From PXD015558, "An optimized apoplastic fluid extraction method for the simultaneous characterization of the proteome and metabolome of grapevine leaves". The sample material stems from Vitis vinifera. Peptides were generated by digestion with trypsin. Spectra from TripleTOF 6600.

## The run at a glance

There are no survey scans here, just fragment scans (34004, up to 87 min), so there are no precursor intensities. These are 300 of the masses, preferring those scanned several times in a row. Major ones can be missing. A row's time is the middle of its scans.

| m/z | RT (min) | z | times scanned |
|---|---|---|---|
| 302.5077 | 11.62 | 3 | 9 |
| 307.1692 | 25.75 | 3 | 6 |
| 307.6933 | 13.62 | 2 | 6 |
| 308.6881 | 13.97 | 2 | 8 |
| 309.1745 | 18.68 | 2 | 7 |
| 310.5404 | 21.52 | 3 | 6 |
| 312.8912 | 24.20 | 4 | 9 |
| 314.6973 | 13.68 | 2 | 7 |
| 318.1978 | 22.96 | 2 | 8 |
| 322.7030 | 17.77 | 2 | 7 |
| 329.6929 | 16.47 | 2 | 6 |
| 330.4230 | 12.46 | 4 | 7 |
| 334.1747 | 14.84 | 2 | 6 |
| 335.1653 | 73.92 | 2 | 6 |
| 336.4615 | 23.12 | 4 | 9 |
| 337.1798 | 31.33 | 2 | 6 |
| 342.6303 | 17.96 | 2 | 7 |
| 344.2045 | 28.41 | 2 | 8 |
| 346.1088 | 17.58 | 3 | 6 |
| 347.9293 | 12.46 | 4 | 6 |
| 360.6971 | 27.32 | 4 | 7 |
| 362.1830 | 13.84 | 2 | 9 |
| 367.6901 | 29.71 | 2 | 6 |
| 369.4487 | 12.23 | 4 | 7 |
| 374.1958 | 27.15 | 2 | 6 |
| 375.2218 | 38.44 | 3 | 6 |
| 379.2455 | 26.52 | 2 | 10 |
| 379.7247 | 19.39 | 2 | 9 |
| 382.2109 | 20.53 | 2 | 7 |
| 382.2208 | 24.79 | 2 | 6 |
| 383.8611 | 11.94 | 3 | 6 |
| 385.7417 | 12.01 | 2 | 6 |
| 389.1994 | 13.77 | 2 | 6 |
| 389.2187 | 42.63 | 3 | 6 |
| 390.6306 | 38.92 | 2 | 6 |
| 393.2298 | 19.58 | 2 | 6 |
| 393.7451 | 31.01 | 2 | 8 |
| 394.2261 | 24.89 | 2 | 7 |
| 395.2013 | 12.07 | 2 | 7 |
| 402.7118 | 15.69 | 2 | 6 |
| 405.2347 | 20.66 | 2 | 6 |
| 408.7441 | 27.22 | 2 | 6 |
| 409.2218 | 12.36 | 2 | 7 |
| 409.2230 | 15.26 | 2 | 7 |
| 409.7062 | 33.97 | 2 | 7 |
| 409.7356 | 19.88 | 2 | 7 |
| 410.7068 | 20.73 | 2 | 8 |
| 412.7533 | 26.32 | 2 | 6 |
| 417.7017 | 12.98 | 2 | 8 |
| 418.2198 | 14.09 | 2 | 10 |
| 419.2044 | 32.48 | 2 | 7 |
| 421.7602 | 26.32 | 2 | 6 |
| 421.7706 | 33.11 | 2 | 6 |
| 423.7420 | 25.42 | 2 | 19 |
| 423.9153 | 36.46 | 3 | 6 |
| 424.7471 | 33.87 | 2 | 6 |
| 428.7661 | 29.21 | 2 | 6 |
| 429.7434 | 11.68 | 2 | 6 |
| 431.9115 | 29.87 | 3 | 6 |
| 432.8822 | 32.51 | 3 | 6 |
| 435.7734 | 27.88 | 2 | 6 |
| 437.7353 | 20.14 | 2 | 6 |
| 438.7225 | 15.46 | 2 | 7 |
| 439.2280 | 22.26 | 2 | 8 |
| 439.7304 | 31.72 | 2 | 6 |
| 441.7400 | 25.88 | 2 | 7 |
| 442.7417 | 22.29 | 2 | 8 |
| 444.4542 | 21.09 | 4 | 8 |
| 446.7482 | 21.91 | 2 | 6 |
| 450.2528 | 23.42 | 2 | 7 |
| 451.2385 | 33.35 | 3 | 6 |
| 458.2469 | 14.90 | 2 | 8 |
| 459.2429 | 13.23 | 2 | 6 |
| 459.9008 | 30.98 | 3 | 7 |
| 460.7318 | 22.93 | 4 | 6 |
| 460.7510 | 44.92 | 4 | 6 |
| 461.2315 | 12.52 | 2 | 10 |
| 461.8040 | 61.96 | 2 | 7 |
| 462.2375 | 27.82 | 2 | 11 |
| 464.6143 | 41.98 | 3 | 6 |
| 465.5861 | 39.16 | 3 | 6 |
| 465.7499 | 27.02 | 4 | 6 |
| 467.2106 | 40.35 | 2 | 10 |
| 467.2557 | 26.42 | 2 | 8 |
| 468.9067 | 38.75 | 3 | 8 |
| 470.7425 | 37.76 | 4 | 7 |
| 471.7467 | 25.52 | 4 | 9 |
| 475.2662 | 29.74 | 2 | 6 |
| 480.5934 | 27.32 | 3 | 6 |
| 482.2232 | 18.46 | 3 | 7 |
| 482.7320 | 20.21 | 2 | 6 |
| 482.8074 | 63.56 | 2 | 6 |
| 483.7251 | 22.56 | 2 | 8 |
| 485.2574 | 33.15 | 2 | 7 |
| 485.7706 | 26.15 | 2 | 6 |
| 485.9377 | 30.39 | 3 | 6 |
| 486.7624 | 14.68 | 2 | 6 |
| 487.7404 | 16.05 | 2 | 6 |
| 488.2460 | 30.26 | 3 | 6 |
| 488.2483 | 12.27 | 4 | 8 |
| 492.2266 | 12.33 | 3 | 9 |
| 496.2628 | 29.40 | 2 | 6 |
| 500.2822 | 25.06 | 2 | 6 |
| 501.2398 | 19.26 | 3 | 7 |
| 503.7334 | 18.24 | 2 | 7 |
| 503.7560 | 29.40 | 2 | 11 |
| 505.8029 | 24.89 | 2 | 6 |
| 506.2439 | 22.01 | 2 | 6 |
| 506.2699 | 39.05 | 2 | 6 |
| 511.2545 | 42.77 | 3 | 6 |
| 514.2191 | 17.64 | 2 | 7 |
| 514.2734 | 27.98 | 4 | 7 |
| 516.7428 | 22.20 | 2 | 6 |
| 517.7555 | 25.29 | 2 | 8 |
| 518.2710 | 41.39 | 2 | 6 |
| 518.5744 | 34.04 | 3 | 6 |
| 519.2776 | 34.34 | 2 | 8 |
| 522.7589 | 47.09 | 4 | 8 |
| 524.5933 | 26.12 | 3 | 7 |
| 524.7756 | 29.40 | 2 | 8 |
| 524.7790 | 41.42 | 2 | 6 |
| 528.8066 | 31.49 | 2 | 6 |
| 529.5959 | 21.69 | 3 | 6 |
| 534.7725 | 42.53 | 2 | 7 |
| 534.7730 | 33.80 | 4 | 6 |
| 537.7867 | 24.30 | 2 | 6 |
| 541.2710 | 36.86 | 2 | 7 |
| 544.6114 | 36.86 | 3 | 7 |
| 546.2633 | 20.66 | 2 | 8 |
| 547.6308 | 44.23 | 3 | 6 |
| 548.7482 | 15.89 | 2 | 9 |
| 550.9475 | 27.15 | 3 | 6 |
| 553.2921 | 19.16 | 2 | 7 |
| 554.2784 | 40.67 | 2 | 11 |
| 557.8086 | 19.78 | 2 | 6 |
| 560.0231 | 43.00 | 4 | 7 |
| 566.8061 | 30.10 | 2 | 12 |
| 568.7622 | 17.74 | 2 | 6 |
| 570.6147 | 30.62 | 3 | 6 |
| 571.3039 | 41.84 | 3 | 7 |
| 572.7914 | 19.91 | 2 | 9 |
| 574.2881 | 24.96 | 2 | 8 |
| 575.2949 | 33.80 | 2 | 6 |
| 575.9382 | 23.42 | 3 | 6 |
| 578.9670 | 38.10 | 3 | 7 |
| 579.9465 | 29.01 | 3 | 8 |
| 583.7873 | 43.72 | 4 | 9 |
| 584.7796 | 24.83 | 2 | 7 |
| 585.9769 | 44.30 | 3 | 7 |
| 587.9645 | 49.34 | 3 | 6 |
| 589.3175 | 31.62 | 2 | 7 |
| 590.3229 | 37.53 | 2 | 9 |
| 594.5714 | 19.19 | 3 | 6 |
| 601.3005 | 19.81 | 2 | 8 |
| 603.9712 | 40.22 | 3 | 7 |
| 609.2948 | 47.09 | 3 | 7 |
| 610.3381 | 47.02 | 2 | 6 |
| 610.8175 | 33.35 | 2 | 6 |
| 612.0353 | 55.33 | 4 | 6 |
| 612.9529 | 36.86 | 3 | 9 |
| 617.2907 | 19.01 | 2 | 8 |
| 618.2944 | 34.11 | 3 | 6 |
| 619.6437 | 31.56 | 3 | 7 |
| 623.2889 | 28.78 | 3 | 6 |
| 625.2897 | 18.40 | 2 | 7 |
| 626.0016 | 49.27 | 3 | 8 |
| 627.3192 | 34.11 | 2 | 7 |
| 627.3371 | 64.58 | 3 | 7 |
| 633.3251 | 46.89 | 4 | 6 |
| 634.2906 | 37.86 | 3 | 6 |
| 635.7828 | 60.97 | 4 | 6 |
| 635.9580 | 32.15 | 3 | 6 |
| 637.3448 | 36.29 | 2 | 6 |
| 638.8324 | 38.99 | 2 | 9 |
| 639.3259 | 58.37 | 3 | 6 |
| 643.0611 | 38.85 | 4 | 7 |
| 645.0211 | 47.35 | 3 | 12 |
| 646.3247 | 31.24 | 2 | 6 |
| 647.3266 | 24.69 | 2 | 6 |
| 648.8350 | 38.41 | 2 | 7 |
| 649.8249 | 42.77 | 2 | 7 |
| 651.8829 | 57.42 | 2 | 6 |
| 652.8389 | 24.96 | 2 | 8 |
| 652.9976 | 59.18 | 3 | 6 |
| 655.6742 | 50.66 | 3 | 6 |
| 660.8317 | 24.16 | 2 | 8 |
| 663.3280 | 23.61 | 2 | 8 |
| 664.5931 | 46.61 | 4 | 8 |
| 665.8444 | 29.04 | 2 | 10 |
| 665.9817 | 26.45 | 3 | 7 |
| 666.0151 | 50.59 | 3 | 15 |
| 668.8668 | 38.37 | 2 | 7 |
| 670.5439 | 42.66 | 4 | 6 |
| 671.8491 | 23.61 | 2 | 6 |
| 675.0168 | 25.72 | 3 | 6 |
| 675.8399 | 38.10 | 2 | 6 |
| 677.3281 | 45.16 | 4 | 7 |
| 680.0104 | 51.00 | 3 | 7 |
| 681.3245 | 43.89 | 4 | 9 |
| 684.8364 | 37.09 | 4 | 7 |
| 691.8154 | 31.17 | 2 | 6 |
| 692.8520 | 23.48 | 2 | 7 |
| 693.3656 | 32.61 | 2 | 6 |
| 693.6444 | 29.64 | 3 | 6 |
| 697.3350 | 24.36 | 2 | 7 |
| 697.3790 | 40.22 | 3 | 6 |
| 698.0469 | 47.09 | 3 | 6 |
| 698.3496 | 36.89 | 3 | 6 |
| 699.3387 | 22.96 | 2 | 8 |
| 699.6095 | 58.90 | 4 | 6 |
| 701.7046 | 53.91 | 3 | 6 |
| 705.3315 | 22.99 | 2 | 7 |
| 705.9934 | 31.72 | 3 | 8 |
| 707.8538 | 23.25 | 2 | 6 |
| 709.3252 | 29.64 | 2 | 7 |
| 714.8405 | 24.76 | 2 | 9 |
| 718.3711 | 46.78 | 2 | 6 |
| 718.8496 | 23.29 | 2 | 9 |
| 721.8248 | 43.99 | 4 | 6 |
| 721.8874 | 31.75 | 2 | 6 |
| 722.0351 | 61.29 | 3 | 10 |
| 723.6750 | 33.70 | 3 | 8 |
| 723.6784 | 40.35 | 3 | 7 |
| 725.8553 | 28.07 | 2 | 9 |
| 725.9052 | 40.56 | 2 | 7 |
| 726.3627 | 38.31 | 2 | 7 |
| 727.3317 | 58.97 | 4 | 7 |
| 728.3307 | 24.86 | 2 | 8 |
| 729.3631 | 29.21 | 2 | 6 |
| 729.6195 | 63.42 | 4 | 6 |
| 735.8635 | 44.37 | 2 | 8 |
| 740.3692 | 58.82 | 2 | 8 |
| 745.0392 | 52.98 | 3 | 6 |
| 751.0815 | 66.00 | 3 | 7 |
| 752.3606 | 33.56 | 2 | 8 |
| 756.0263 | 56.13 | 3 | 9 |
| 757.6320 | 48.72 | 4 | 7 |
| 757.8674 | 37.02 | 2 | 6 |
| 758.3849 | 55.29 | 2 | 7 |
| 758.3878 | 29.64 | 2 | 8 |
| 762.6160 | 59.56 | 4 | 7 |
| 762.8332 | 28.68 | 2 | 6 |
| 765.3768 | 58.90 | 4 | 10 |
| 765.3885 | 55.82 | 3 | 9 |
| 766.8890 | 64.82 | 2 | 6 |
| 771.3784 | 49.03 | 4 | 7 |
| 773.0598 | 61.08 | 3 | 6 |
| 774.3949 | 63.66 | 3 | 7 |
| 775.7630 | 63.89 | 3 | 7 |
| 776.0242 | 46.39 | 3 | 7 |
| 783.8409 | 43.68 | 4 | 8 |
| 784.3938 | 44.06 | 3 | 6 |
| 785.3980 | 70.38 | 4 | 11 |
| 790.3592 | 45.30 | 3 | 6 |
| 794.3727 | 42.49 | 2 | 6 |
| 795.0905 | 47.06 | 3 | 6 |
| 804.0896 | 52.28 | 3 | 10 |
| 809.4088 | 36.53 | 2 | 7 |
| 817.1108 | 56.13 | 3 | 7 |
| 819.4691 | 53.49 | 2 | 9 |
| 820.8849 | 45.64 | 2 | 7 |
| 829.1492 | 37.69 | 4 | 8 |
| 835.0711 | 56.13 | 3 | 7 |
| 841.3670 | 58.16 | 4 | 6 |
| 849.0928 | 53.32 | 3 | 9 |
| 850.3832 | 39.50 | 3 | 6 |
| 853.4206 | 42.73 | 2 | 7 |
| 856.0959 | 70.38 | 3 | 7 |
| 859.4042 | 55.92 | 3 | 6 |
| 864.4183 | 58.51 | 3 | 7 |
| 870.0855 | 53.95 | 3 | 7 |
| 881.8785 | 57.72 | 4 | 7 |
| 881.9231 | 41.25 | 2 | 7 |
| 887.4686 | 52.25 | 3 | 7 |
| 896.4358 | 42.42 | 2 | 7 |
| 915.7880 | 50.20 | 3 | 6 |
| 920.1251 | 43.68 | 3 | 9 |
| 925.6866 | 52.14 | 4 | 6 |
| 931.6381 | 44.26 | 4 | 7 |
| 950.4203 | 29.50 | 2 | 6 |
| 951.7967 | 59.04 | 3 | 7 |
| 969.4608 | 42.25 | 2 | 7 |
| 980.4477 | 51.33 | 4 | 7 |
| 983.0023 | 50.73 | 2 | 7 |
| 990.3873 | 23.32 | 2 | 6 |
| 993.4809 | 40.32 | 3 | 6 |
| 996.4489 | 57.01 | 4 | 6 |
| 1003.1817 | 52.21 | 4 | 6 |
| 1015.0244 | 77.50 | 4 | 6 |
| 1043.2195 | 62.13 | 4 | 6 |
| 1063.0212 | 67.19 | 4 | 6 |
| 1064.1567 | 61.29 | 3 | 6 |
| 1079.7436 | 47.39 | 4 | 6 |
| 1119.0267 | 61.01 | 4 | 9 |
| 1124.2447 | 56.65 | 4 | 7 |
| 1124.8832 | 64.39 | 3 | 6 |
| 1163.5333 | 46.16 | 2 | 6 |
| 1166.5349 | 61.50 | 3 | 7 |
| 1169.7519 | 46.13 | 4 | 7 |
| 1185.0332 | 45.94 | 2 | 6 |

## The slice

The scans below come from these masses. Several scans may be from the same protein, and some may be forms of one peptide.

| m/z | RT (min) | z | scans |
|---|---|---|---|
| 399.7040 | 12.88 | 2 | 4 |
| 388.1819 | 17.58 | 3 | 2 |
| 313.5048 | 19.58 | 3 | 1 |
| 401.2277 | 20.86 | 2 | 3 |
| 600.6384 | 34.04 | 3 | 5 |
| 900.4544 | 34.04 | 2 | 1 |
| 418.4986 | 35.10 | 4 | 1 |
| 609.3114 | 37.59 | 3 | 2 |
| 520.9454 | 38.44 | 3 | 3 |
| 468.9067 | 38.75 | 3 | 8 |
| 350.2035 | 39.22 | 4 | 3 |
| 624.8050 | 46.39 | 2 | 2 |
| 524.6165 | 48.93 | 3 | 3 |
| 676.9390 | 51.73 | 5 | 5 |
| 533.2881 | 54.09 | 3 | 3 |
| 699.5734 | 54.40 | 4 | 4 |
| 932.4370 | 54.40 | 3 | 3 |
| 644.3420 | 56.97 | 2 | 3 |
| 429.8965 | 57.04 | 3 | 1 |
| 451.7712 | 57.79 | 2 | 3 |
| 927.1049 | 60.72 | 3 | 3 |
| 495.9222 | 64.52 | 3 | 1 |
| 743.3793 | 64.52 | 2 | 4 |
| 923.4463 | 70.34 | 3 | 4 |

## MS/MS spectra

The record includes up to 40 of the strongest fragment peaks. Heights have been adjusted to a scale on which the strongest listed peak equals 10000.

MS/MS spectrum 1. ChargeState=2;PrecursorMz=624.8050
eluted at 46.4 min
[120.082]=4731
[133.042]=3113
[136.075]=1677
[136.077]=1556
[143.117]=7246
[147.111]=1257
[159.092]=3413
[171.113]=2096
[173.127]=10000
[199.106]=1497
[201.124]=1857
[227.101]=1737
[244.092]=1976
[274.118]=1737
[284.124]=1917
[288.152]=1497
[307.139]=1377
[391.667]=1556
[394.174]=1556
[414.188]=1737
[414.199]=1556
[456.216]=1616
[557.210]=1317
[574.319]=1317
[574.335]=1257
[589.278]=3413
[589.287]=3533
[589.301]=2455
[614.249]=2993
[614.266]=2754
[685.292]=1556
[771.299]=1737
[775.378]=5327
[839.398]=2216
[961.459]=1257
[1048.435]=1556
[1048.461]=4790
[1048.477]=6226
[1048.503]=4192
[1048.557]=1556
What each peak is: y5 (589.287) | y6 (775.378) | y7 (961.459) | y8 (1048.477) | b2 (201.124) | b3 (288.152) | b4-H2O (456.216) | a2 (173.127) | W immonium (159.092)
Candidate peptides: {"TVSWWGDEIR": "90%"}
Source protein: Alpha-xylosidase 1 (VitviT2T_000272, A0ABY9BC27)

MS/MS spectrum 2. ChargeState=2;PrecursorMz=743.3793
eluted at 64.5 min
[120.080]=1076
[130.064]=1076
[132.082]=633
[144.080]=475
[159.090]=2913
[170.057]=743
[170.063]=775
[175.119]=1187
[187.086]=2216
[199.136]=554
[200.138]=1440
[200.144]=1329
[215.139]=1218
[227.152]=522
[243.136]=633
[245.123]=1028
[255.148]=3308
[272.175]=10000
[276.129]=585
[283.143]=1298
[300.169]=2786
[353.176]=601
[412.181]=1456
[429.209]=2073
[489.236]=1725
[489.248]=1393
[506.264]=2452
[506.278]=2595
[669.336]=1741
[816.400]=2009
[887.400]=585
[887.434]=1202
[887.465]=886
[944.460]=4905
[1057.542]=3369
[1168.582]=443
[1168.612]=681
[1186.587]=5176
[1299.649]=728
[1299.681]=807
What each peak is: y1 (175.119) | y4 (506.278) | y5 (669.336) | y6 (816.400) | y7 (887.434) | y8 (944.460) | y9 (1057.542) | y10 (1186.587) | y11 (1299.681) | b2 (300.169) | b3 (429.209) | y2-NH3 (245.123) | y4-NH3 (489.248) | y10-H2O (1168.582) | a2 (272.175) | internal-IE-CO (215.139) | internal-IE (243.136) | internal-GAF (276.129) | F immonium (120.080) | W immonium (159.090)
Candidate peptides: {"WIELGAFYPFSR": "99%"}
Source protein: Alpha-xylosidase 1 (VitviT2T_000272, A0ABY9BC27)

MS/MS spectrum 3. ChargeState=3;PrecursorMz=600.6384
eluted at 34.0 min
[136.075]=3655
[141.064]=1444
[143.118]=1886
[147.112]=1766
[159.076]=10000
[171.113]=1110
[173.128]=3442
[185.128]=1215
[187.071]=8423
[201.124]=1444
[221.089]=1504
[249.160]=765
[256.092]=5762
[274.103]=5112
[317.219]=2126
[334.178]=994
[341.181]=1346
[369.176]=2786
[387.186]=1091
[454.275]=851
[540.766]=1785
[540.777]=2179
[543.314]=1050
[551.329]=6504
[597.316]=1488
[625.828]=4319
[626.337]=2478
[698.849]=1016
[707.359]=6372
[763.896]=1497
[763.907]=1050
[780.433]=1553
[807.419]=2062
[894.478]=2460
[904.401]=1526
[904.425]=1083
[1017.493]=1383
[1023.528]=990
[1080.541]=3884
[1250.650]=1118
What each peak is: y1 (147.112) | y3 (317.219) | y4 (454.275) | y5 (551.329) | y7 (780.433) | y8 (894.478) | y9 (1023.528) | y10 (1080.541) | y10++ (540.777) | y11++ (597.316) | y12 (1250.650) | y12++ (625.828) | y13++ (707.359) | y14++ (763.907) | y15++ (807.419) | b2 (187.071) | b3 (274.103) | b4 (387.186) | y13-NH3++ (698.849) | b3-H2O (256.092) | b4-H2O (369.176) | a2 (159.076) | internal-GL-CO (143.118) | internal-GL (171.113) | internal-SL-CO (173.128) | internal-SL (201.124) | internal-YG (221.089) | internal-LYG (334.178) | Y immonium (136.075) | y12++ isotope (626.337)
Candidate peptides: {"DASLYGLGENTQPHGIK": "99%"}
Source protein: Alpha-xylosidase 1 (VitviT2T_000272, A0ABY9BC27)

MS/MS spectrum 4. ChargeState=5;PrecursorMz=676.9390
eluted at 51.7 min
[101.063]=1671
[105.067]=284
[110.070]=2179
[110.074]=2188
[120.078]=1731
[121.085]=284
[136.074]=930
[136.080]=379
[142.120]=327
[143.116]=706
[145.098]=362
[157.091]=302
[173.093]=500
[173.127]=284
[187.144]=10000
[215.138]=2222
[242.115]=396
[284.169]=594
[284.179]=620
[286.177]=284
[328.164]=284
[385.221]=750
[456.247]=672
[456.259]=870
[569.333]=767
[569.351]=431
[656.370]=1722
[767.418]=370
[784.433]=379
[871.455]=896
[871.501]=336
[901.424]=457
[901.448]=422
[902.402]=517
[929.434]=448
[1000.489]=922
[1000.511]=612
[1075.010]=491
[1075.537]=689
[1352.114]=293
What each peak is: y2 (284.169) | y3 (385.221) | y4 (456.259) | y5 (569.333) | y6 (656.370) | y7 (784.433) | y8 (871.455) | y10 (1075.537) | b2 (215.138) | b3 (286.177) | y7-NH3 (767.418) | y9-H2O (1000.511) | y19-H2O++ (1075.010) | b5-H2O (456.247) | a2 (187.144) | internal-AT-CO (145.098) | internal-AT (173.093) | H immonium (110.070) | F immonium (120.078) | Y immonium (136.074)
Candidate peptides: {"TIATSAVHYNGVLEYDAHSLYGFSQSIATHK": "90%"}
Source protein: Alpha-xylosidase 1 (VitviT2T_000272, A0ABY9BC27)

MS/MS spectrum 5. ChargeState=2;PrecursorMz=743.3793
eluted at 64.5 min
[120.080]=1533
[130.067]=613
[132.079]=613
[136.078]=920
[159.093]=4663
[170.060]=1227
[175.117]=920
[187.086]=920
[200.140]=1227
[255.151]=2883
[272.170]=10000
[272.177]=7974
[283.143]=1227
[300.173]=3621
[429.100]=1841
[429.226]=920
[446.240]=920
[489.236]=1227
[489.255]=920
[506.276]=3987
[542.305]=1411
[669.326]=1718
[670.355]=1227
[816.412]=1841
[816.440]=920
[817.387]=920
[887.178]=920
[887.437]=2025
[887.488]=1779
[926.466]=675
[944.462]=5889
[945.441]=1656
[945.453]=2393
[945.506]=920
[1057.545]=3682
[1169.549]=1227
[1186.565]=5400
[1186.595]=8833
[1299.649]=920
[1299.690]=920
Same precursor as scan 2 and at about the same time. Shared peaks include scan 2's y4, y5, y6, y7, y8, y9, y10 and y11.
What each peak is: y1 (175.117) | y4 (506.276) | y5 (669.326) | y6 (816.412) | y7 (887.437) | y8 (944.462) | y9 (1057.545) | y10 (1186.595) | y11 (1299.690) | b2 (300.173) | b3 (429.226) | b4 (542.305) | b6 (670.355) | y4-NH3 (489.255) | y8-H2O (926.466) | y10-NH3 (1169.549) | a2 (272.177) | F immonium (120.080) | Y immonium (136.078) | W immonium (159.093) | y8 isotope (945.453)
Candidate peptides: {"WIELGAFYPFSR": "99%"}
Source protein: Alpha-xylosidase 1 (VitviT2T_000272, A0ABY9BC27)

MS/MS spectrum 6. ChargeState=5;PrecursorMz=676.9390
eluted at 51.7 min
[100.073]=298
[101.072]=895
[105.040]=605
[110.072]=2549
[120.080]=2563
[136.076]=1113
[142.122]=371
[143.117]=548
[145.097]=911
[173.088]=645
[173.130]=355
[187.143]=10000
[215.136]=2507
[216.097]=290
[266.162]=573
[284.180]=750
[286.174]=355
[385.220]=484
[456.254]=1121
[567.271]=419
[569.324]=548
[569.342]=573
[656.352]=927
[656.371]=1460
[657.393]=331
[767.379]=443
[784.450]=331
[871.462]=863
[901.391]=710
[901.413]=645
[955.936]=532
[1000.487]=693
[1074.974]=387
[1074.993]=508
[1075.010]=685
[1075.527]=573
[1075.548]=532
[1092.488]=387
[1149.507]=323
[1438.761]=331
The same precursor as scan 4 and at about the same time. Shared peaks include that scan's b3, y3, y4, y5, y6, y7, y8 and y10.
What each peak is: y3 (385.220) | y4 (456.254) | y5 (569.342) | y6 (656.371) | y7 (784.450) | y8 (871.462) | y10 (1075.548) | y13 (1438.761) | b2 (215.136) | b3 (286.174) | y2-H2O (266.162) | y19-H2O++ (1075.010) | y19-NH3++ (1075.527) | a2 (187.143) | internal-AT-CO (145.097) | internal-AT (173.088) | internal-SQ (216.097) | Q immonium (101.072) | H immonium (110.072) | F immonium (120.080) | Y immonium (136.076)
Candidate peptides: {"TIATSAVHYNGVLEYDAHSLYGFSQSIATHK": "90%"}
Source protein: Alpha-xylosidase 1 (VitviT2T_000272, A0ABY9BC27)

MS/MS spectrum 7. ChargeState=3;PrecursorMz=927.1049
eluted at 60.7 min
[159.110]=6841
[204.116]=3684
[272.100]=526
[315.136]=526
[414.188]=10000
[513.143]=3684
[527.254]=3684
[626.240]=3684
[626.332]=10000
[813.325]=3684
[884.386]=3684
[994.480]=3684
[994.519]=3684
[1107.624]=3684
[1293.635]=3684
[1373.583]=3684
What each peak is: y7 (813.325) | y8 (884.386) | y12 (1373.583) | b3 (414.188) | b4 (527.254) | b5 (626.332) | b9 (994.480) | b10 (1107.624) | b11 (1293.635)
Candidate peptides: {"FHELVPVDGLWIDMNEASNFC(cam)TGK": "90%"}
Source protein: Alpha-xylosidase 1 (VitviT2T_000272, A0ABY9BC27)

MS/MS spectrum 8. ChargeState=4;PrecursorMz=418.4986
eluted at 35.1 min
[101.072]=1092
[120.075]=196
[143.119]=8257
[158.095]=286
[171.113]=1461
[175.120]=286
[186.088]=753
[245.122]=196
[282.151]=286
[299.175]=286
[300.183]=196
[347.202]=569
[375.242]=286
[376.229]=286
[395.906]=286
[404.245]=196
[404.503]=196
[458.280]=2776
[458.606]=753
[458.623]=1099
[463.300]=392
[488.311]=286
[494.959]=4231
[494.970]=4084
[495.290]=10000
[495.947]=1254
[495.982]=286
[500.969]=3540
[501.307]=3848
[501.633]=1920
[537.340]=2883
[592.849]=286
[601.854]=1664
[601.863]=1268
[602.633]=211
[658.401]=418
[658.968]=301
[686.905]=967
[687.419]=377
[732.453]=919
What each peak is: y1 (175.120) | y3 (375.242) | y4 (488.311) | y6 (732.453) | y9++ (537.340) | y10++ (601.854) | y11++ (658.401) | y12++ (686.905) | y12+++ (458.280) | y13+++ (500.969) | y14++++ (404.245) | b2 (171.113) | b3 (299.175) | y1-NH3 (158.095) | y2-NH3 (245.122) | y10-H2O++ (592.849) | b3-NH3 (282.151) | a2 (143.119) | internal-QG (186.088) | Q immonium (101.072) | y12+++ isotope (458.606) | y13+++ isotope (501.307) | y13+++ 2nd isotope (501.633)
Candidate peptides: {"GLQGLEGKRPFILSR": "99%"}
Source protein: Alpha-xylosidase 1 (VitviT2T_000272, A0ABY9BC27)

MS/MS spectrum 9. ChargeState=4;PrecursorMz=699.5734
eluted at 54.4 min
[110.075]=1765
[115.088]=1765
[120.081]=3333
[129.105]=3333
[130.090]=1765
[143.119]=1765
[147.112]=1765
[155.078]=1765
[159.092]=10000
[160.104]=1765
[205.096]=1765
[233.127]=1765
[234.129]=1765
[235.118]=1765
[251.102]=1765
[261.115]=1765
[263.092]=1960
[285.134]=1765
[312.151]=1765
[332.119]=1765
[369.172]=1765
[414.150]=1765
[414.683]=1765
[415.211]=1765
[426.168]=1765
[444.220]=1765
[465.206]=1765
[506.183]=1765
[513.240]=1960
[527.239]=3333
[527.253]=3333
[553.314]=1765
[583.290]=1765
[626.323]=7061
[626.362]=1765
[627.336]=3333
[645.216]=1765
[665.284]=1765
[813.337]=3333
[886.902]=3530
Relative to scan 7, the neutral mass is about 15.97 Da heavier. Shared peaks include scan 7's b4, b5 and y7.
What each peak is: y1 (147.112) | y4 (465.206) | y7 (813.337) | b2 (285.134) | b4 (527.253) | b5 (626.323) | y1-NH3 (130.090) | internal-PVD (312.151) | internal-PVDG (369.172) | F immonium (120.081) | W immonium (159.092) | b5 isotope (627.336)
Candidate peptides: {"FHELVPVDGLWIDM(ox)NEASNFC(cam)TGK": "85%", "none of these": "15%"}
Source protein: Alpha-xylosidase 1 (VitviT2T_000272, A0ABY9BC27)

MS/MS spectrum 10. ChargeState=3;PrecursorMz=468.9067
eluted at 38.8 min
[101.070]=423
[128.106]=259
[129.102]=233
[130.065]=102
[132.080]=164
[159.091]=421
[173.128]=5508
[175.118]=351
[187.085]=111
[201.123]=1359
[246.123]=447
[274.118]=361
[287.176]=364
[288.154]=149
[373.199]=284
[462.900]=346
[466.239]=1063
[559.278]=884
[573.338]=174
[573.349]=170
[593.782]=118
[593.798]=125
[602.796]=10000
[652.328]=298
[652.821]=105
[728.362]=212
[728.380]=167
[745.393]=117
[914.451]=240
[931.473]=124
Compared with scan 1, the neutral mass is about 156.10 Da heavier. Shared peaks include that scan's b2 and b3. Shifted by that mass: scan 1's y5 to 745.393 (y6 here), y6 to 931.473 (y7 here).
What each peak is: y1 (175.118) | y4 (573.349) | y4++ (287.176) | y6 (745.393) | y6++ (373.199) | y7 (931.473) | y7++ (466.239) | y8++ (559.278) | y9++ (602.796) | y10++ (652.328) | b2 (201.123) | b3 (288.154) | y6-NH3 (728.362) | y7-NH3 (914.451) | a2 (173.128) | p-H2O+++ (462.900) | internal-SW-CO (246.123) | internal-SW (274.118) | W immonium (159.091) | y10++ isotope (652.821)
Candidate peptides: {"TVSWWGDEIRR": "99%"}
Source protein: Alpha-xylosidase 1 (VitviT2T_000272, A0ABY9BC27)

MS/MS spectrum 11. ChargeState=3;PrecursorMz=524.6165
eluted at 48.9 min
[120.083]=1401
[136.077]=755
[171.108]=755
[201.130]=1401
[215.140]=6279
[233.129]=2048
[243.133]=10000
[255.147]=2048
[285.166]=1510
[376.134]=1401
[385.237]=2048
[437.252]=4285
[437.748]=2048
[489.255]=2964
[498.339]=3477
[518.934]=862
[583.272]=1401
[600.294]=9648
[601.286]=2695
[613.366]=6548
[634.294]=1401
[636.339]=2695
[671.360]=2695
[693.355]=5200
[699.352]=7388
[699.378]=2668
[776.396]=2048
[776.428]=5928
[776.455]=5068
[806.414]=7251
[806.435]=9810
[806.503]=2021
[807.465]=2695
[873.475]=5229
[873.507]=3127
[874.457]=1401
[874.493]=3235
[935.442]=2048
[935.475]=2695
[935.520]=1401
What each peak is: y4 (498.339) | y5 (613.366) | y6 (776.428) | y7 (873.475) | y7++ (437.252) | b2 (285.166) | b4 (600.294) | b5 (699.352) | y2-NH3 (255.147) | b4-NH3 (583.272) | a5 (671.360) | p-NH3+++ (518.934) | internal-PYDLLP (699.378) | Y immonium (136.077) | y7++ isotope (437.748) | y7 isotope (874.493)
Candidate peptides: {"QRWEVPYDLLPR": "99%"}
Source protein: Alpha-xylosidase 1 (VitviT2T_000272, A0ABY9BC27)

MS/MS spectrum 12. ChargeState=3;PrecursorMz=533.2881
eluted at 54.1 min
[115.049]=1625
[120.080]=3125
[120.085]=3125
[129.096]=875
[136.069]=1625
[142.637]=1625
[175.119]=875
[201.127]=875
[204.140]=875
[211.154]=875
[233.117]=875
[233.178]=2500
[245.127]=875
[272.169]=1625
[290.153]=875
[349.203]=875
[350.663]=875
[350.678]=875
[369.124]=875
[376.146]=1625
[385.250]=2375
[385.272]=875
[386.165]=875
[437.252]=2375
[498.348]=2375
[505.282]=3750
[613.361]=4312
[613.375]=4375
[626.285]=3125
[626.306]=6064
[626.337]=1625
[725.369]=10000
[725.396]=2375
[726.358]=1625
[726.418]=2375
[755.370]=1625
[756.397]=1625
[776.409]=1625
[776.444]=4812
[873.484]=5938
Compared with scan 11, the neutral mass is about 26.01 Da heavier. Shared peaks include that scan's y4, y5, y6, y7 and y7++. Shifted by that mass: scan 11's b4 to 626.306, b5 to 725.369.
What each peak is: y1 (175.119) | y2 (272.169) | y3 (385.250) | y4 (498.348) | y5 (613.361) | y6 (776.444) | y7 (873.484) | y7++ (437.252) | b4 (626.306) | b5 (725.369) | internal-PYD (376.146)
Candidate peptides: {"(+26)-QRWEVPYDLLPR": "80%", "none of these": "20%"}
Source protein: Alpha-xylosidase 1 (VitviT2T_000272, A0ABY9BC27), if the peptide is right

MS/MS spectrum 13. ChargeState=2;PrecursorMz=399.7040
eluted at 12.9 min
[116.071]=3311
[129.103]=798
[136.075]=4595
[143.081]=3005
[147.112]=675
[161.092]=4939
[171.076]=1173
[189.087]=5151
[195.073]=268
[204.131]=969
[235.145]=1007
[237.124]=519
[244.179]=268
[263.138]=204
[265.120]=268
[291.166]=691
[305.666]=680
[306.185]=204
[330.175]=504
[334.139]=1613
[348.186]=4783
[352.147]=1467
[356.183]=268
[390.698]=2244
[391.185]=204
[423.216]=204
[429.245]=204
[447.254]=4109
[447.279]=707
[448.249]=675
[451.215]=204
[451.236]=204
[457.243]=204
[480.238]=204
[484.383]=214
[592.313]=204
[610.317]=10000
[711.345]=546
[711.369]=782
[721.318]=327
What each peak is: y1 (147.112) | y2 (204.131) | y3 (291.166) | y4 (348.186) | y5 (447.254) | y6 (610.317) | y6++ (305.666) | y7 (711.369) | y7++ (356.183) | b2 (189.087) | b3 (352.147) | b4 (451.215) | y1-H2O (129.103) | y4-H2O (330.175) | y5-H2O (429.245) | y6-H2O (592.313) | b2-H2O (171.076) | b3-H2O (334.139) | a2 (161.092) | a4 (423.216) | p-H2O++ (390.698) | p-NH3++ (391.185) | internal-YV-CO (235.145) | internal-TY-CO (237.124) | internal-YV (263.138) | internal-TY (265.120) | Y immonium (136.075)
Candidate peptides: {"STYVGSGK": "99%"}
Source protein: Alpha-xylosidase 1 (VitviT2T_000272, A0ABY9BC27)

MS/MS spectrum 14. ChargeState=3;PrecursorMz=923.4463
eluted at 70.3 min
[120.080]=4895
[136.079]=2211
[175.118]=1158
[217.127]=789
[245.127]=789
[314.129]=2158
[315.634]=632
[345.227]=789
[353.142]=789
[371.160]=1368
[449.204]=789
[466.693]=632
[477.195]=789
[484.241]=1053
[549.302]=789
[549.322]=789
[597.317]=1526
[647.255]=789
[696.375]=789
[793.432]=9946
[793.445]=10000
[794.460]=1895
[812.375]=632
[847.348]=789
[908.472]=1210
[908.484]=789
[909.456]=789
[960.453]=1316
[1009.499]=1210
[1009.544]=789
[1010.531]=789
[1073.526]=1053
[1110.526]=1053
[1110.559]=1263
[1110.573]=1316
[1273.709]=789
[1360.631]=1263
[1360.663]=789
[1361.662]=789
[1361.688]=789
What each peak is: y1 (175.118) | y3 (345.227) | y5 (549.322) | y6 (696.375) | y7 (793.432) | y8 (908.472) | y9 (1009.499) | y10 (1110.559) | y12 (1360.663) | b6-H2O (647.255) | internal-PGSE (371.160) | internal-PTDY (477.195) | internal-PGSEL (484.241) | internal-PGSELI (597.317) | F immonium (120.080) | y12 isotope (1361.662) | y12 isotope (1361.688)
Candidate peptides: {"STPTDYPGSELIFSYTTDPFGFAVR": "90%"}
Source protein: Alpha-xylosidase 1 (VitviT2T_000272, A0ABY9BC27)

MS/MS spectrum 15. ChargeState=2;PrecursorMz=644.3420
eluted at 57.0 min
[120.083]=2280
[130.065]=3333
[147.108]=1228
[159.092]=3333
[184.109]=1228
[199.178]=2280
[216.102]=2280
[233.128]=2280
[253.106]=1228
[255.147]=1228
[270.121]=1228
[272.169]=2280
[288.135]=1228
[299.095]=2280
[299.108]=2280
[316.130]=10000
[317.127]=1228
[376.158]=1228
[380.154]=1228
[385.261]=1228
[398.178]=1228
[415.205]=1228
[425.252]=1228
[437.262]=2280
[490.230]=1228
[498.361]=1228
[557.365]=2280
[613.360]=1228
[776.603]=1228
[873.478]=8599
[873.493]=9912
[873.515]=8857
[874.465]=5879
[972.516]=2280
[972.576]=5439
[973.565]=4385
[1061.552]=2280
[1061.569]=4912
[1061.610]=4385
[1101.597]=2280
Compared with scan 11, the neutral mass is about 284.16 Da lighter. The peaks in common include scan 11's y5, y7 and y7++. Shifted by that mass: that scan's b4 to 316.130 (b2 here).
What each peak is: y2 (272.169) | y3 (385.261) | y5 (613.360) | y7 (873.478) | y7++ (437.262) | y8 (972.576) | y9 (1101.597) | b2 (316.130) | b3 (415.205) | y2-NH3 (255.147) | a2 (288.135) | internal-PYD (376.158) | W immonium (159.092) | y8 isotope (973.565)
Candidate peptides: {"WEVPYDLLPR": "99%"}
Source protein: Alpha-xylosidase 1 (VitviT2T_000272, A0ABY9BC27)

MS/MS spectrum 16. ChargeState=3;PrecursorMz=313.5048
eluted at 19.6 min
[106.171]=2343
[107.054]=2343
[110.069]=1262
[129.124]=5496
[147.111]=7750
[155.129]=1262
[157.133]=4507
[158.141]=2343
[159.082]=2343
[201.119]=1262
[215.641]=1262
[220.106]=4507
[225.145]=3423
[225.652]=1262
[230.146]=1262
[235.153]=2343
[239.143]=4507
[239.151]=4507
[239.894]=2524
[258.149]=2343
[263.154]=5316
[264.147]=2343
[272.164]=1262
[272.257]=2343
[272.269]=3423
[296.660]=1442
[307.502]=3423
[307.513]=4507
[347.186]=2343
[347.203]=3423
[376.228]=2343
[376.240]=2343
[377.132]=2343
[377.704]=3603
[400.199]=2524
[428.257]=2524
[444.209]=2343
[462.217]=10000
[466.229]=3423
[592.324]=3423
What each peak is: y1 (147.111) | y3 (347.186) | y4 (462.217) | b2 (263.154) | b3 (376.240) | b4++ (239.143) | b5 (592.324) | b5++ (296.660) | y2-H2O (258.149) | y4-H2O (444.209) | b4-H2O++ (230.146) | a2 (235.153) | p-H2O+++ (307.502) | H immonium (110.069)
Candidate peptides: {"(+26)-VHITDAEK": "85%", "none of these": "15%"}
Source protein: Alpha-xylosidase 1 (VitviT2T_000272, A0ABY9BC27)

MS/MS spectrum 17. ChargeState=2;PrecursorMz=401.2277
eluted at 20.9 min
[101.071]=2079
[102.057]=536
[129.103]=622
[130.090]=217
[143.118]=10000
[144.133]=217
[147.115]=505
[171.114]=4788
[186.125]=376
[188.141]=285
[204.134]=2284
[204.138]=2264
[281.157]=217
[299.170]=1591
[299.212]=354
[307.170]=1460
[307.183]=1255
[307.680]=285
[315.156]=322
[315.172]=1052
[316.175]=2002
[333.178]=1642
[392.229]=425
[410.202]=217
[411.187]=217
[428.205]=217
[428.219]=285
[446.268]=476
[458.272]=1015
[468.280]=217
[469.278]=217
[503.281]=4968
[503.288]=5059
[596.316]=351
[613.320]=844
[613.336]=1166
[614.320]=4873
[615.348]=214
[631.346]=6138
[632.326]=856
What each peak is: y1 (147.115) | y2 (204.134) | y3 (333.178) | y4 (446.268) | y5 (503.281) | y6 (631.346) | y6++ (316.175) | b2 (171.114) | b3 (299.170) | b5 (469.278) | y1-H2O (129.103) | y1-NH3 (130.090) | y2-H2O (186.125) | y3-H2O (315.172) | y6-H2O (613.336) | y6-NH3 (614.320) | y6-H2O++ (307.170) | b3-H2O (281.157) | a2 (143.118) | p-H2O++ (392.229) | internal-QGLE (428.219) | Q immonium (101.071) | E immonium (102.057)
Candidate peptides: {"GLQGLEGK": "99%"}
Source protein: Alpha-xylosidase 1 (VitviT2T_000272, A0ABY9BC27)

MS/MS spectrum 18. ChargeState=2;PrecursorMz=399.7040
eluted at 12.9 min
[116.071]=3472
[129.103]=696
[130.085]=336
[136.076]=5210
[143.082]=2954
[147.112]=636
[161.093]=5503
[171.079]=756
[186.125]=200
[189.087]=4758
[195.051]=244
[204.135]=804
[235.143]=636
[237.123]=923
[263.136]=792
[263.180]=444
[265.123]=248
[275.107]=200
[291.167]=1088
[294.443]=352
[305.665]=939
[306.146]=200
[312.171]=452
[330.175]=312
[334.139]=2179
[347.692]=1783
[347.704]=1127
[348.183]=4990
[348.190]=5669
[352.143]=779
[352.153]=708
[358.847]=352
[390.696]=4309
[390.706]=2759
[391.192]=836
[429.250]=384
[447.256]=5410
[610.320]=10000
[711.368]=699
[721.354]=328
The same precursor as scan 13 and at about the same time. Shared peaks include that scan's y1, y2, y3, y4, y5, y6, y6++ and y7.
What each peak is: y1 (147.112) | y2 (204.135) | y3 (291.167) | y4 (348.190) | y5 (447.256) | y6 (610.320) | y6++ (305.665) | y7 (711.368) | b2 (189.087) | b3 (352.153) | y1-H2O (129.103) | y1-NH3 (130.085) | y2-H2O (186.125) | y4-H2O (330.175) | y5-H2O (429.250) | b2-H2O (171.079) | b3-H2O (334.139) | a2 (161.093) | p-H2O++ (390.696) | p-NH3++ (391.192) | internal-YV-CO (235.143) | internal-TY-CO (237.123) | internal-YV (263.136) | internal-TY (265.123) | Y immonium (136.076)
Candidate peptides: {"STYVGSGK": "99%"}
Source protein: Alpha-xylosidase 1 (VitviT2T_000272, A0ABY9BC27)

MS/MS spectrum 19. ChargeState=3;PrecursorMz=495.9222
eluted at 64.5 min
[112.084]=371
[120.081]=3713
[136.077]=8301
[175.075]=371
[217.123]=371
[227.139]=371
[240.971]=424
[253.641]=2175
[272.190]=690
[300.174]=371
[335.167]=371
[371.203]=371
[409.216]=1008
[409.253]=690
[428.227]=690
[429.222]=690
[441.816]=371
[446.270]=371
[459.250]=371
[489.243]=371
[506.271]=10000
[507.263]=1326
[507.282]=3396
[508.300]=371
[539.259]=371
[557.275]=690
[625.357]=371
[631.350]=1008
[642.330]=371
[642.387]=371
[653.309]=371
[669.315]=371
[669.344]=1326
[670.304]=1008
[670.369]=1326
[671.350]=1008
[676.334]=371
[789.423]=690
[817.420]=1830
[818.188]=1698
Same neutral mass as scan 2, in a different charge state and at about the same time. Recurring here: that scan's b2, y4 and y5.
What each peak is: y3 (409.216) | y4 (506.271) | y4++ (253.641) | y5 (669.344) | y5++ (335.167) | b2 (300.174) | b3 (429.222) | b6 (670.369) | b7 (817.420) | y4-NH3 (489.243) | a7 (789.423) | F immonium (120.081) | Y immonium (136.077) | y4 isotope (507.282)
Candidate peptides: {"WIELGAFYPFSR": "99%"}
Source protein: Alpha-xylosidase 1 (VitviT2T_000272, A0ABY9BC27)

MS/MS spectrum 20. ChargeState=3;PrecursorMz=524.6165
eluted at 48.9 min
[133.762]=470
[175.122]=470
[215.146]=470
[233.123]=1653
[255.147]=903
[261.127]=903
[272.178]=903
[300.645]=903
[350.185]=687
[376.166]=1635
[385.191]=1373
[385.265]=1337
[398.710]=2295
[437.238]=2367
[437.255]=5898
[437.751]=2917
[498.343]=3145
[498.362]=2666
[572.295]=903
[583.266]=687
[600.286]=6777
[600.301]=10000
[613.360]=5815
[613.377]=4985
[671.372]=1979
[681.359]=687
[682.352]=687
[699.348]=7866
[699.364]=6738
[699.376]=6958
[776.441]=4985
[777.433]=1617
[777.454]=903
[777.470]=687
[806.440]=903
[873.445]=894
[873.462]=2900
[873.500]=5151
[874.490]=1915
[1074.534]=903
The same precursor as scan 11 and at about the same time. Shared peaks include that scan's b4, b5, y4, y5 and y6.
What each peak is: y1 (175.122) | y2 (272.178) | y3 (385.265) | y4 (498.343) | y5 (613.360) | y6 (776.441) | y7 (873.500) | y7++ (437.238) | b4 (600.286) | b4++ (300.645) | b5 (699.364) | b5++ (350.185) | b6++ (398.710) | b8 (1074.534) | b11++ (699.376) | y2-NH3 (255.147) | b4-NH3 (583.266) | b5-H2O (681.359) | b5-NH3 (682.352) | a4 (572.295) | a5 (671.372) | internal-PY (261.127) | y6 isotope (777.433) | y6 isotope (777.454) | y7 isotope (874.490)
Candidate peptides: {"QRWEVPYDLLPR": "99%"}
Source protein: Alpha-xylosidase 1 (VitviT2T_000272, A0ABY9BC27)

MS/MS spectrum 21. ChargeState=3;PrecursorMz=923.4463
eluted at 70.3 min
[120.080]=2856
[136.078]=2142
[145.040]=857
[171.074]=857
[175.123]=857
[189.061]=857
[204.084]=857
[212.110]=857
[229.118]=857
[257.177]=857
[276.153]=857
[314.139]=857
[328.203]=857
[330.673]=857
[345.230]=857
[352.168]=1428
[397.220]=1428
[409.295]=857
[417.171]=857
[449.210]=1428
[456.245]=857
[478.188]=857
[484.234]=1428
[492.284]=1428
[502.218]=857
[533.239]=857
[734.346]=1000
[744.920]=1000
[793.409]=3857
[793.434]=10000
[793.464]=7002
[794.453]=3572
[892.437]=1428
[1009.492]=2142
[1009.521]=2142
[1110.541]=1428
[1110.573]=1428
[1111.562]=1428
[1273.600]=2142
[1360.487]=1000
The same precursor as scan 14 and at about the same time. Shared peaks include that scan's y1, y3, y7, y9 and y10.
What each peak is: y1 (175.123) | y3 (345.230) | y4 (492.284) | y7 (793.434) | y7++ (397.220) | y9 (1009.521) | y10 (1110.573) | y11 (1273.600) | b5 (502.218) | y3-NH3 (328.203) | b2-H2O (171.074) | internal-PTD (314.139) | internal-FGF (352.168) | F immonium (120.080) | Y immonium (136.078) | y10 isotope (1111.562)
Candidate peptides: {"STPTDYPGSELIFSYTTDPFGFAVR": "90%"}
Source protein: Alpha-xylosidase 1 (VitviT2T_000272, A0ABY9BC27)

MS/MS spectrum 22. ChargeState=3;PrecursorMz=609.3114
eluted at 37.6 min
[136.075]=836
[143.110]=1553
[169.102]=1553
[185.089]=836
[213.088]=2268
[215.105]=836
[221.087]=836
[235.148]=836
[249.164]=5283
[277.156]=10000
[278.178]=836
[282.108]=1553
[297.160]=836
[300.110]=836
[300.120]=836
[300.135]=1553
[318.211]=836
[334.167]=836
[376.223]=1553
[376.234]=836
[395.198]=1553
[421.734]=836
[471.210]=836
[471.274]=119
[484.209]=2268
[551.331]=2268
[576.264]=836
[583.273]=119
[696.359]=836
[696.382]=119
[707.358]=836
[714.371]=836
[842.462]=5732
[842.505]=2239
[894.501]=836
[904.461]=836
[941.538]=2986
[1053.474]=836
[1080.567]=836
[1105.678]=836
What each peak is: y5 (551.331) | y8 (894.501) | y10 (1080.567) | y13++ (707.358) | b2 (213.088) | b3 (300.120) | b5 (576.264) | b3-H2O (282.108) | b4-H2O (395.198) | a2 (185.089) | Y immonium (136.075)
Candidate peptides: {"(+26)-DASLYGLGENTQPHGIK": "35%", "none of these": "65%"}
Source protein: Alpha-xylosidase 1 (VitviT2T_000272, A0ABY9BC27), if the peptide is right

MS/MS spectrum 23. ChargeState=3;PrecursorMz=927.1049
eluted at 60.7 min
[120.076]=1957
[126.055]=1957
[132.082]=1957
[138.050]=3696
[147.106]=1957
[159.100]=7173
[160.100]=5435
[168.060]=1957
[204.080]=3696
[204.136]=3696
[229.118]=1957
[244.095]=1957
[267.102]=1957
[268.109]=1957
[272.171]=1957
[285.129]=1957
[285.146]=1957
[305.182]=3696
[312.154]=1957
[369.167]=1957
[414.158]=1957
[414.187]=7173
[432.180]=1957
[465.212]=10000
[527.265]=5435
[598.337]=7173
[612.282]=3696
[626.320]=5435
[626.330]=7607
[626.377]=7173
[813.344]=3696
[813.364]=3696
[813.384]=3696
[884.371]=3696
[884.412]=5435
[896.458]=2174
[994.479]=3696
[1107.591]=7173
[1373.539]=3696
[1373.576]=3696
The same precursor as scan 7 and at about the same time. Recurring here: scan 7's b3, b4, b5 and b9.
What each peak is: y2 (204.136) | y3 (305.182) | y4 (465.212) | y5 (612.282) | y7 (813.364) | y8 (884.412) | y12 (1373.539) | b2 (285.129) | b3 (414.187) | b4 (527.265) | b5 (626.330) | b9 (994.479) | b10 (1107.591) | a1 (120.076) | a5 (598.337) | internal-ID (229.118) | internal-NE (244.095) | internal-PVD (312.154)
Candidate peptides: {"FHELVPVDGLWIDMNEASNFC(cam)TGK": "99%"}
Source protein: Alpha-xylosidase 1 (VitviT2T_000272, A0ABY9BC27)

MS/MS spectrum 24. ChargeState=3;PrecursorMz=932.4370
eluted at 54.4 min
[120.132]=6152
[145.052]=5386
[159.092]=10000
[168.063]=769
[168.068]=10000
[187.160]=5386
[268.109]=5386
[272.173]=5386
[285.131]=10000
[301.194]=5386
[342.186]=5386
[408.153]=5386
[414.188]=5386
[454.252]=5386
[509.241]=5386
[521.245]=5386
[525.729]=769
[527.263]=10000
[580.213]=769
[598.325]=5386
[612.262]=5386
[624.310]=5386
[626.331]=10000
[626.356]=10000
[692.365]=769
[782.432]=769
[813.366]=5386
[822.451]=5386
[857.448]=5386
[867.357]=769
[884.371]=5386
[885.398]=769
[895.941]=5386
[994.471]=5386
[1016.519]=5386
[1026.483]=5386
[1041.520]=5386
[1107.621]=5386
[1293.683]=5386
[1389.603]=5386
The same neutral mass as scan 9, in a different charge state and at about the same time. The peaks in common include scan 9's b2, b4 and b5.
What each peak is: y5 (612.262) | y7 (813.366) | y8 (884.371) | b2 (285.131) | b3 (414.188) | b4 (527.263) | b5 (626.331) | b7 (822.451) | b9 (994.471) | b10 (1107.621) | b11 (1293.683) | y8-NH3 (867.357) | b4-H2O (509.241) | b18-H2O++ (1026.483) | W immonium (159.092)
Candidate peptides: {"FHELVPVDGLWIDM(ox)NEASNFC(cam)TGK": "90%"}
Source protein: Alpha-xylosidase 1 (VitviT2T_000272, A0ABY9BC27)

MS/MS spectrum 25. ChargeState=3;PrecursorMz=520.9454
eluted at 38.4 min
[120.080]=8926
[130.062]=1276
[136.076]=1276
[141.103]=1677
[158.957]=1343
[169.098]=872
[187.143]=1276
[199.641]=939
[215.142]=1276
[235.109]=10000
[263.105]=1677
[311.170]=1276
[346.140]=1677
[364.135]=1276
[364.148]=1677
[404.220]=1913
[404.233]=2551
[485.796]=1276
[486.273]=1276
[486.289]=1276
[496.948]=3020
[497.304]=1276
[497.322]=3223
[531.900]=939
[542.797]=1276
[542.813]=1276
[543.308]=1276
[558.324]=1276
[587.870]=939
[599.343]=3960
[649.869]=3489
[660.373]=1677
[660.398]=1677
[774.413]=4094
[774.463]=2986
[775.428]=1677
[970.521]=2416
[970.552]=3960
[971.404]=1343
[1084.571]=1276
What each peak is: y4 (497.322) | y5 (660.373) | y6 (774.413) | y8 (970.552) | y8++ (485.796) | y9 (1084.571) | y9++ (542.797) | y10++ (599.343) | y11++ (649.869) | b2 (263.105) | b3 (364.148) | b3-H2O (346.140) | a2 (235.109) | internal-TL-CO (187.143) | internal-TL (215.142) | internal-NPV (311.170) | F immonium (120.080) | Y immonium (136.076) | y9++ isotope (543.308) | y6 isotope (775.428)
Candidate peptides: {"DFTLNPVNYPRPK": "99%"}
Source protein: Alpha-xylosidase 1 (VitviT2T_000272, A0ABY9BC27)

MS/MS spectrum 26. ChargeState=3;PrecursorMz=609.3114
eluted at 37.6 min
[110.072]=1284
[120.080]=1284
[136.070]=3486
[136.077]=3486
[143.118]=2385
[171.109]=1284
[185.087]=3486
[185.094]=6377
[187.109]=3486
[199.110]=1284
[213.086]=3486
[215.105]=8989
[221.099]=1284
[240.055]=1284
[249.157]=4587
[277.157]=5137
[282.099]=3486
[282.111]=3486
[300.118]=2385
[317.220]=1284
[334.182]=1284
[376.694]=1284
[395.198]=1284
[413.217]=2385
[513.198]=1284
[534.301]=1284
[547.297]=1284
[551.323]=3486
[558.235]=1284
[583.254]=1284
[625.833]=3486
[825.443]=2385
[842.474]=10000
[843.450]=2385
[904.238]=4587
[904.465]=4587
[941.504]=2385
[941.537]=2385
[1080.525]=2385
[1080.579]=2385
What each peak is: y3 (317.220) | y5 (551.323) | y10 (1080.525) | y12++ (625.833) | b2 (213.086) | b3 (300.118) | b4 (413.217) | y5-NH3 (534.301) | b3-H2O (282.111) | b4-H2O (395.198) | b5-H2O (558.235) | a2 (185.094) | H immonium (110.072) | Y immonium (136.077)
Candidate peptides: {"(+26)-DASLYGLGENTQPHGIK": "35%", "none of these": "65%"}
Source protein: Alpha-xylosidase 1 (VitviT2T_000272, A0ABY9BC27), if the peptide is right

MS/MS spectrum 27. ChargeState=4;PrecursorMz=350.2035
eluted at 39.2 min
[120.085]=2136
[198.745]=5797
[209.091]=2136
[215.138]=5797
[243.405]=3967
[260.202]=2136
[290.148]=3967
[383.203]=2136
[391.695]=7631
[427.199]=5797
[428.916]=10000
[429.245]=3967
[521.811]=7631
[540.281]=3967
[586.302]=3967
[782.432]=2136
What each peak is: y2 (290.148) | y3 (427.199) | y4 (540.281) | y6 (782.432) | y8++ (521.811) | y9++ (586.302) | y10+++ (428.916) | y6-NH3++ (383.203) | y10+++ isotope (429.245)
Candidate peptides: {"LLEFLNKIHDR": "98%"}
Source protein: Alpha-xylosidase 1 (VitviT2T_000272, A0ABY9BC27)

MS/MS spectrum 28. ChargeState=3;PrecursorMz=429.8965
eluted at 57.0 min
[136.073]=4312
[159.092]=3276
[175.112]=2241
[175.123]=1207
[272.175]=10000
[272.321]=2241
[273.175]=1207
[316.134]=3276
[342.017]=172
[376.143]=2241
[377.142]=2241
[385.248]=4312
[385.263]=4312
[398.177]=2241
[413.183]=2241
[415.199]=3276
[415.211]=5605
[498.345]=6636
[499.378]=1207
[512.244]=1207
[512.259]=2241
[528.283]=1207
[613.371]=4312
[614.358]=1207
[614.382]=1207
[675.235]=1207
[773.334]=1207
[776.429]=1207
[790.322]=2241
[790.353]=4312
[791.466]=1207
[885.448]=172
Same neutral mass as scan 15, at another charge and at about the same time. Shared peaks include that scan's b2, b3, y2, y3 and y5.
What each peak is: y1 (175.123) | y2 (272.175) | y3 (385.263) | y4 (498.345) | y5 (613.371) | y6 (776.429) | b2 (316.134) | b3 (415.199) | b4 (512.244) | b6 (790.353) | b7-H2O (885.448) | Y immonium (136.073) | W immonium (159.092) | y2 isotope (273.175) | y5 isotope (614.382)
Candidate peptides: {"WEVPYDLLPR": "99%"}
Source protein: Alpha-xylosidase 1 (VitviT2T_000272, A0ABY9BC27)

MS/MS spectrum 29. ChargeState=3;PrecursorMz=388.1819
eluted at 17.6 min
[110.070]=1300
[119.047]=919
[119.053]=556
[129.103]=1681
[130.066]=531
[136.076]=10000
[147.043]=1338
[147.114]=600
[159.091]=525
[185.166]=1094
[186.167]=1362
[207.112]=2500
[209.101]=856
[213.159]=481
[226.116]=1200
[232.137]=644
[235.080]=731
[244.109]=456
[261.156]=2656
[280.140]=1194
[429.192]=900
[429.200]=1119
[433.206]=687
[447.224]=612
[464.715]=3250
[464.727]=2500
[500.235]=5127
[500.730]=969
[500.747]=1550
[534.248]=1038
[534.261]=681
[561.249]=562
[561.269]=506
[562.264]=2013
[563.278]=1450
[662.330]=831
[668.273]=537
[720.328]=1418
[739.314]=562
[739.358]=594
What each peak is: y1 (147.114) | y2 (261.156) | y4 (433.206) | y5 (534.248) | y6 (720.328) | y7++ (429.200) | y8++ (464.715) | y9++ (500.235) | y1-H2O (129.103) | a2 (207.112) | internal-AH (209.101) | internal-AAH (280.140) | H immonium (110.070) | Y immonium (136.076) | W immonium (159.091) | y9++ isotope (500.730)
Candidate peptides: {"YAAHWTGDNK": "99%"}
Source protein: Alpha-xylosidase 1 (VitviT2T_000272, A0ABY9BC27)

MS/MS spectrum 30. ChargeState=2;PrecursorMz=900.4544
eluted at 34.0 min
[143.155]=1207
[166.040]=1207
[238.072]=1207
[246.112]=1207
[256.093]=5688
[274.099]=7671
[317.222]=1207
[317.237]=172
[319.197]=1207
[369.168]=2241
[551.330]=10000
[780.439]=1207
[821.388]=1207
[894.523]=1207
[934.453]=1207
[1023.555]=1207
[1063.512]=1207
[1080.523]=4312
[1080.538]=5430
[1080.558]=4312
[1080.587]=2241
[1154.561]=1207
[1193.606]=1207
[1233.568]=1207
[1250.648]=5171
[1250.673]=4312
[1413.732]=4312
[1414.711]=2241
The same neutral mass as scan 3, at another charge and at about the same time. Shared peaks include scan 3's b3, y3, y5, y7, y10 and y12.
What each peak is: y3 (317.222) | y5 (551.330) | y7 (780.439) | y9 (1023.555) | y10 (1080.538) | y11 (1193.606) | y12 (1250.648) | y13 (1413.732) | b3 (274.099) | y10-NH3 (1063.512) | b3-H2O (256.093) | b4-H2O (369.168) | a3 (246.112)
Candidate peptides: {"DASLYGLGENTQPHGIK": "99%"}
Source protein: Alpha-xylosidase 1 (VitviT2T_000272, A0ABY9BC27)

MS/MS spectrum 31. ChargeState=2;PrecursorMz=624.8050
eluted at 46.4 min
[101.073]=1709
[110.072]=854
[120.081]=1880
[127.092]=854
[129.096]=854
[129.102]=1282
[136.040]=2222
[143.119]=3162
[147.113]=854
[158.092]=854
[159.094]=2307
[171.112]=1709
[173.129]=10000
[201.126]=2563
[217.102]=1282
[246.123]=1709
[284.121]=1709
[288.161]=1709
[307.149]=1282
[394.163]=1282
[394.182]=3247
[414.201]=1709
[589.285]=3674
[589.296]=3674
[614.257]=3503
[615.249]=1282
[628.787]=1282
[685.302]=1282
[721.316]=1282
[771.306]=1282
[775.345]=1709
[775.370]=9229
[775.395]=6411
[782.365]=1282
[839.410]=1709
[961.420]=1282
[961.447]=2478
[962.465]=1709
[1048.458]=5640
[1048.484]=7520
The same precursor as scan 1 and at about the same time. Recurring here: that scan's b2, y5, y6, y7 and y8.
What each peak is: y5 (589.296) | y6 (775.370) | y7 (961.447) | y8 (1048.484) | b2 (201.126) | b3 (288.161) | b8 (961.420) | y1-NH3 (158.092) | a2 (173.129) | W immonium (159.094) | y7 isotope (962.465)
Candidate peptides: {"TVSWWGDEIR": "99%"}
Source protein: Alpha-xylosidase 1 (VitviT2T_000272, A0ABY9BC27)

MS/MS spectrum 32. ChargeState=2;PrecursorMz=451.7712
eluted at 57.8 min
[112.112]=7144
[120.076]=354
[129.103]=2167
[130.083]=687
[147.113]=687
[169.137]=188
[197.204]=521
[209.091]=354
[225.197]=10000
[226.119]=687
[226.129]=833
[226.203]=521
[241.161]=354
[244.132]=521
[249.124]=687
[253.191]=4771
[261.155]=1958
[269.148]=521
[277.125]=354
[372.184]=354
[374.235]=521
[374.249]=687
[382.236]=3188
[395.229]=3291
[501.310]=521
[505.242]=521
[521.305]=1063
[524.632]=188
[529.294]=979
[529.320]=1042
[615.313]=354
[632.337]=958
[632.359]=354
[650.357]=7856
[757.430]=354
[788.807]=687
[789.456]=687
What each peak is: none made
Candidate peptides: not identified

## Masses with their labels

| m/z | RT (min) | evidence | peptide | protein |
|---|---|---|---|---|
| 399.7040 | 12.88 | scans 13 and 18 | STYVGSGK | Alpha-xylosidase 1 (A0ABY9BC27) |
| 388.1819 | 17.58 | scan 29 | YAAHWTGDNK | Alpha-xylosidase 1 (A0ABY9BC27) |
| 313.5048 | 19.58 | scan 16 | (+26)-VHITDAEK | Alpha-xylosidase 1 (A0ABY9BC27) |
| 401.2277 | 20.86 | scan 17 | GLQGLEGK | Alpha-xylosidase 1 (A0ABY9BC27) |
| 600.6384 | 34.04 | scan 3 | DASLYGLGENTQPHGIK | Alpha-xylosidase 1 (A0ABY9BC27) |
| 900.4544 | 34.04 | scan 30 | DASLYGLGENTQPHGIK | Alpha-xylosidase 1 (A0ABY9BC27) |
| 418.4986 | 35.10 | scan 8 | GLQGLEGKRPFILSR | Alpha-xylosidase 1 (A0ABY9BC27) |
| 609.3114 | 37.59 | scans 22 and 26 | (+26)-DASLYGLGENTQPHGIK (only a guess) | Alpha-xylosidase 1 (A0ABY9BC27), if the peptide is right |
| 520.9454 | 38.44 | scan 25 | DFTLNPVNYPRPK | Alpha-xylosidase 1 (A0ABY9BC27) |
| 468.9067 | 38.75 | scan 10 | TVSWWGDEIRR | Alpha-xylosidase 1 (A0ABY9BC27) |
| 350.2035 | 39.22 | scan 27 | LLEFLNKIHDR | Alpha-xylosidase 1 (A0ABY9BC27) |
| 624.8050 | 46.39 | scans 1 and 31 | TVSWWGDEIR | Alpha-xylosidase 1 (A0ABY9BC27) |
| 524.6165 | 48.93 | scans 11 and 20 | QRWEVPYDLLPR | Alpha-xylosidase 1 (A0ABY9BC27) |
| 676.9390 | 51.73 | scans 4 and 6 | TIATSAVHYNGVLEYDAHSLYGFSQSIATHK | Alpha-xylosidase 1 (A0ABY9BC27) |
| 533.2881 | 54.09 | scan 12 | (+26)-QRWEVPYDLLPR (uncertain) | Alpha-xylosidase 1 (A0ABY9BC27), if the peptide is right |
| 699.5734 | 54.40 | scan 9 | FHELVPVDGLWIDM(ox)NEASNFC(cam)TGK | Alpha-xylosidase 1 (A0ABY9BC27) |
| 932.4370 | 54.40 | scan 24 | FHELVPVDGLWIDM(ox)NEASNFC(cam)TGK | Alpha-xylosidase 1 (A0ABY9BC27) |
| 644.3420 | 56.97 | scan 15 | WEVPYDLLPR | Alpha-xylosidase 1 (A0ABY9BC27) |
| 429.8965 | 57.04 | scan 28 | WEVPYDLLPR | Alpha-xylosidase 1 (A0ABY9BC27) |
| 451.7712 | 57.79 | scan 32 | unknown | - |
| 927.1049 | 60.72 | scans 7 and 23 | FHELVPVDGLWIDMNEASNFC(cam)TGK | Alpha-xylosidase 1 (A0ABY9BC27) |
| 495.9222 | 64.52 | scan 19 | WIELGAFYPFSR | Alpha-xylosidase 1 (A0ABY9BC27) |
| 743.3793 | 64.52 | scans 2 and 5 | WIELGAFYPFSR | Alpha-xylosidase 1 (A0ABY9BC27) |
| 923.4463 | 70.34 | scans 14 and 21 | STPTDYPGSELIFSYTTDPFGFAVR | Alpha-xylosidase 1 (A0ABY9BC27) |

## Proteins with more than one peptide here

- Scans 1, 2, 3, 4, 5, 6, 7, 8, 9, 10, 11, 13, 14, 15, 16, 17, 18, 19, 20, 21, 23, 24, 25, 27, 28, 29, 30 and 31: 16 peptides of Alpha-xylosidase 1 (VitviT2T_000272, A0ABY9BC27). These scans cover residues 80-99, 117-141, 179-195, 342-365, 422-456, 507-570 and 613-624 of its 924 residues. Scans 12, 22 and 26 may belong here too.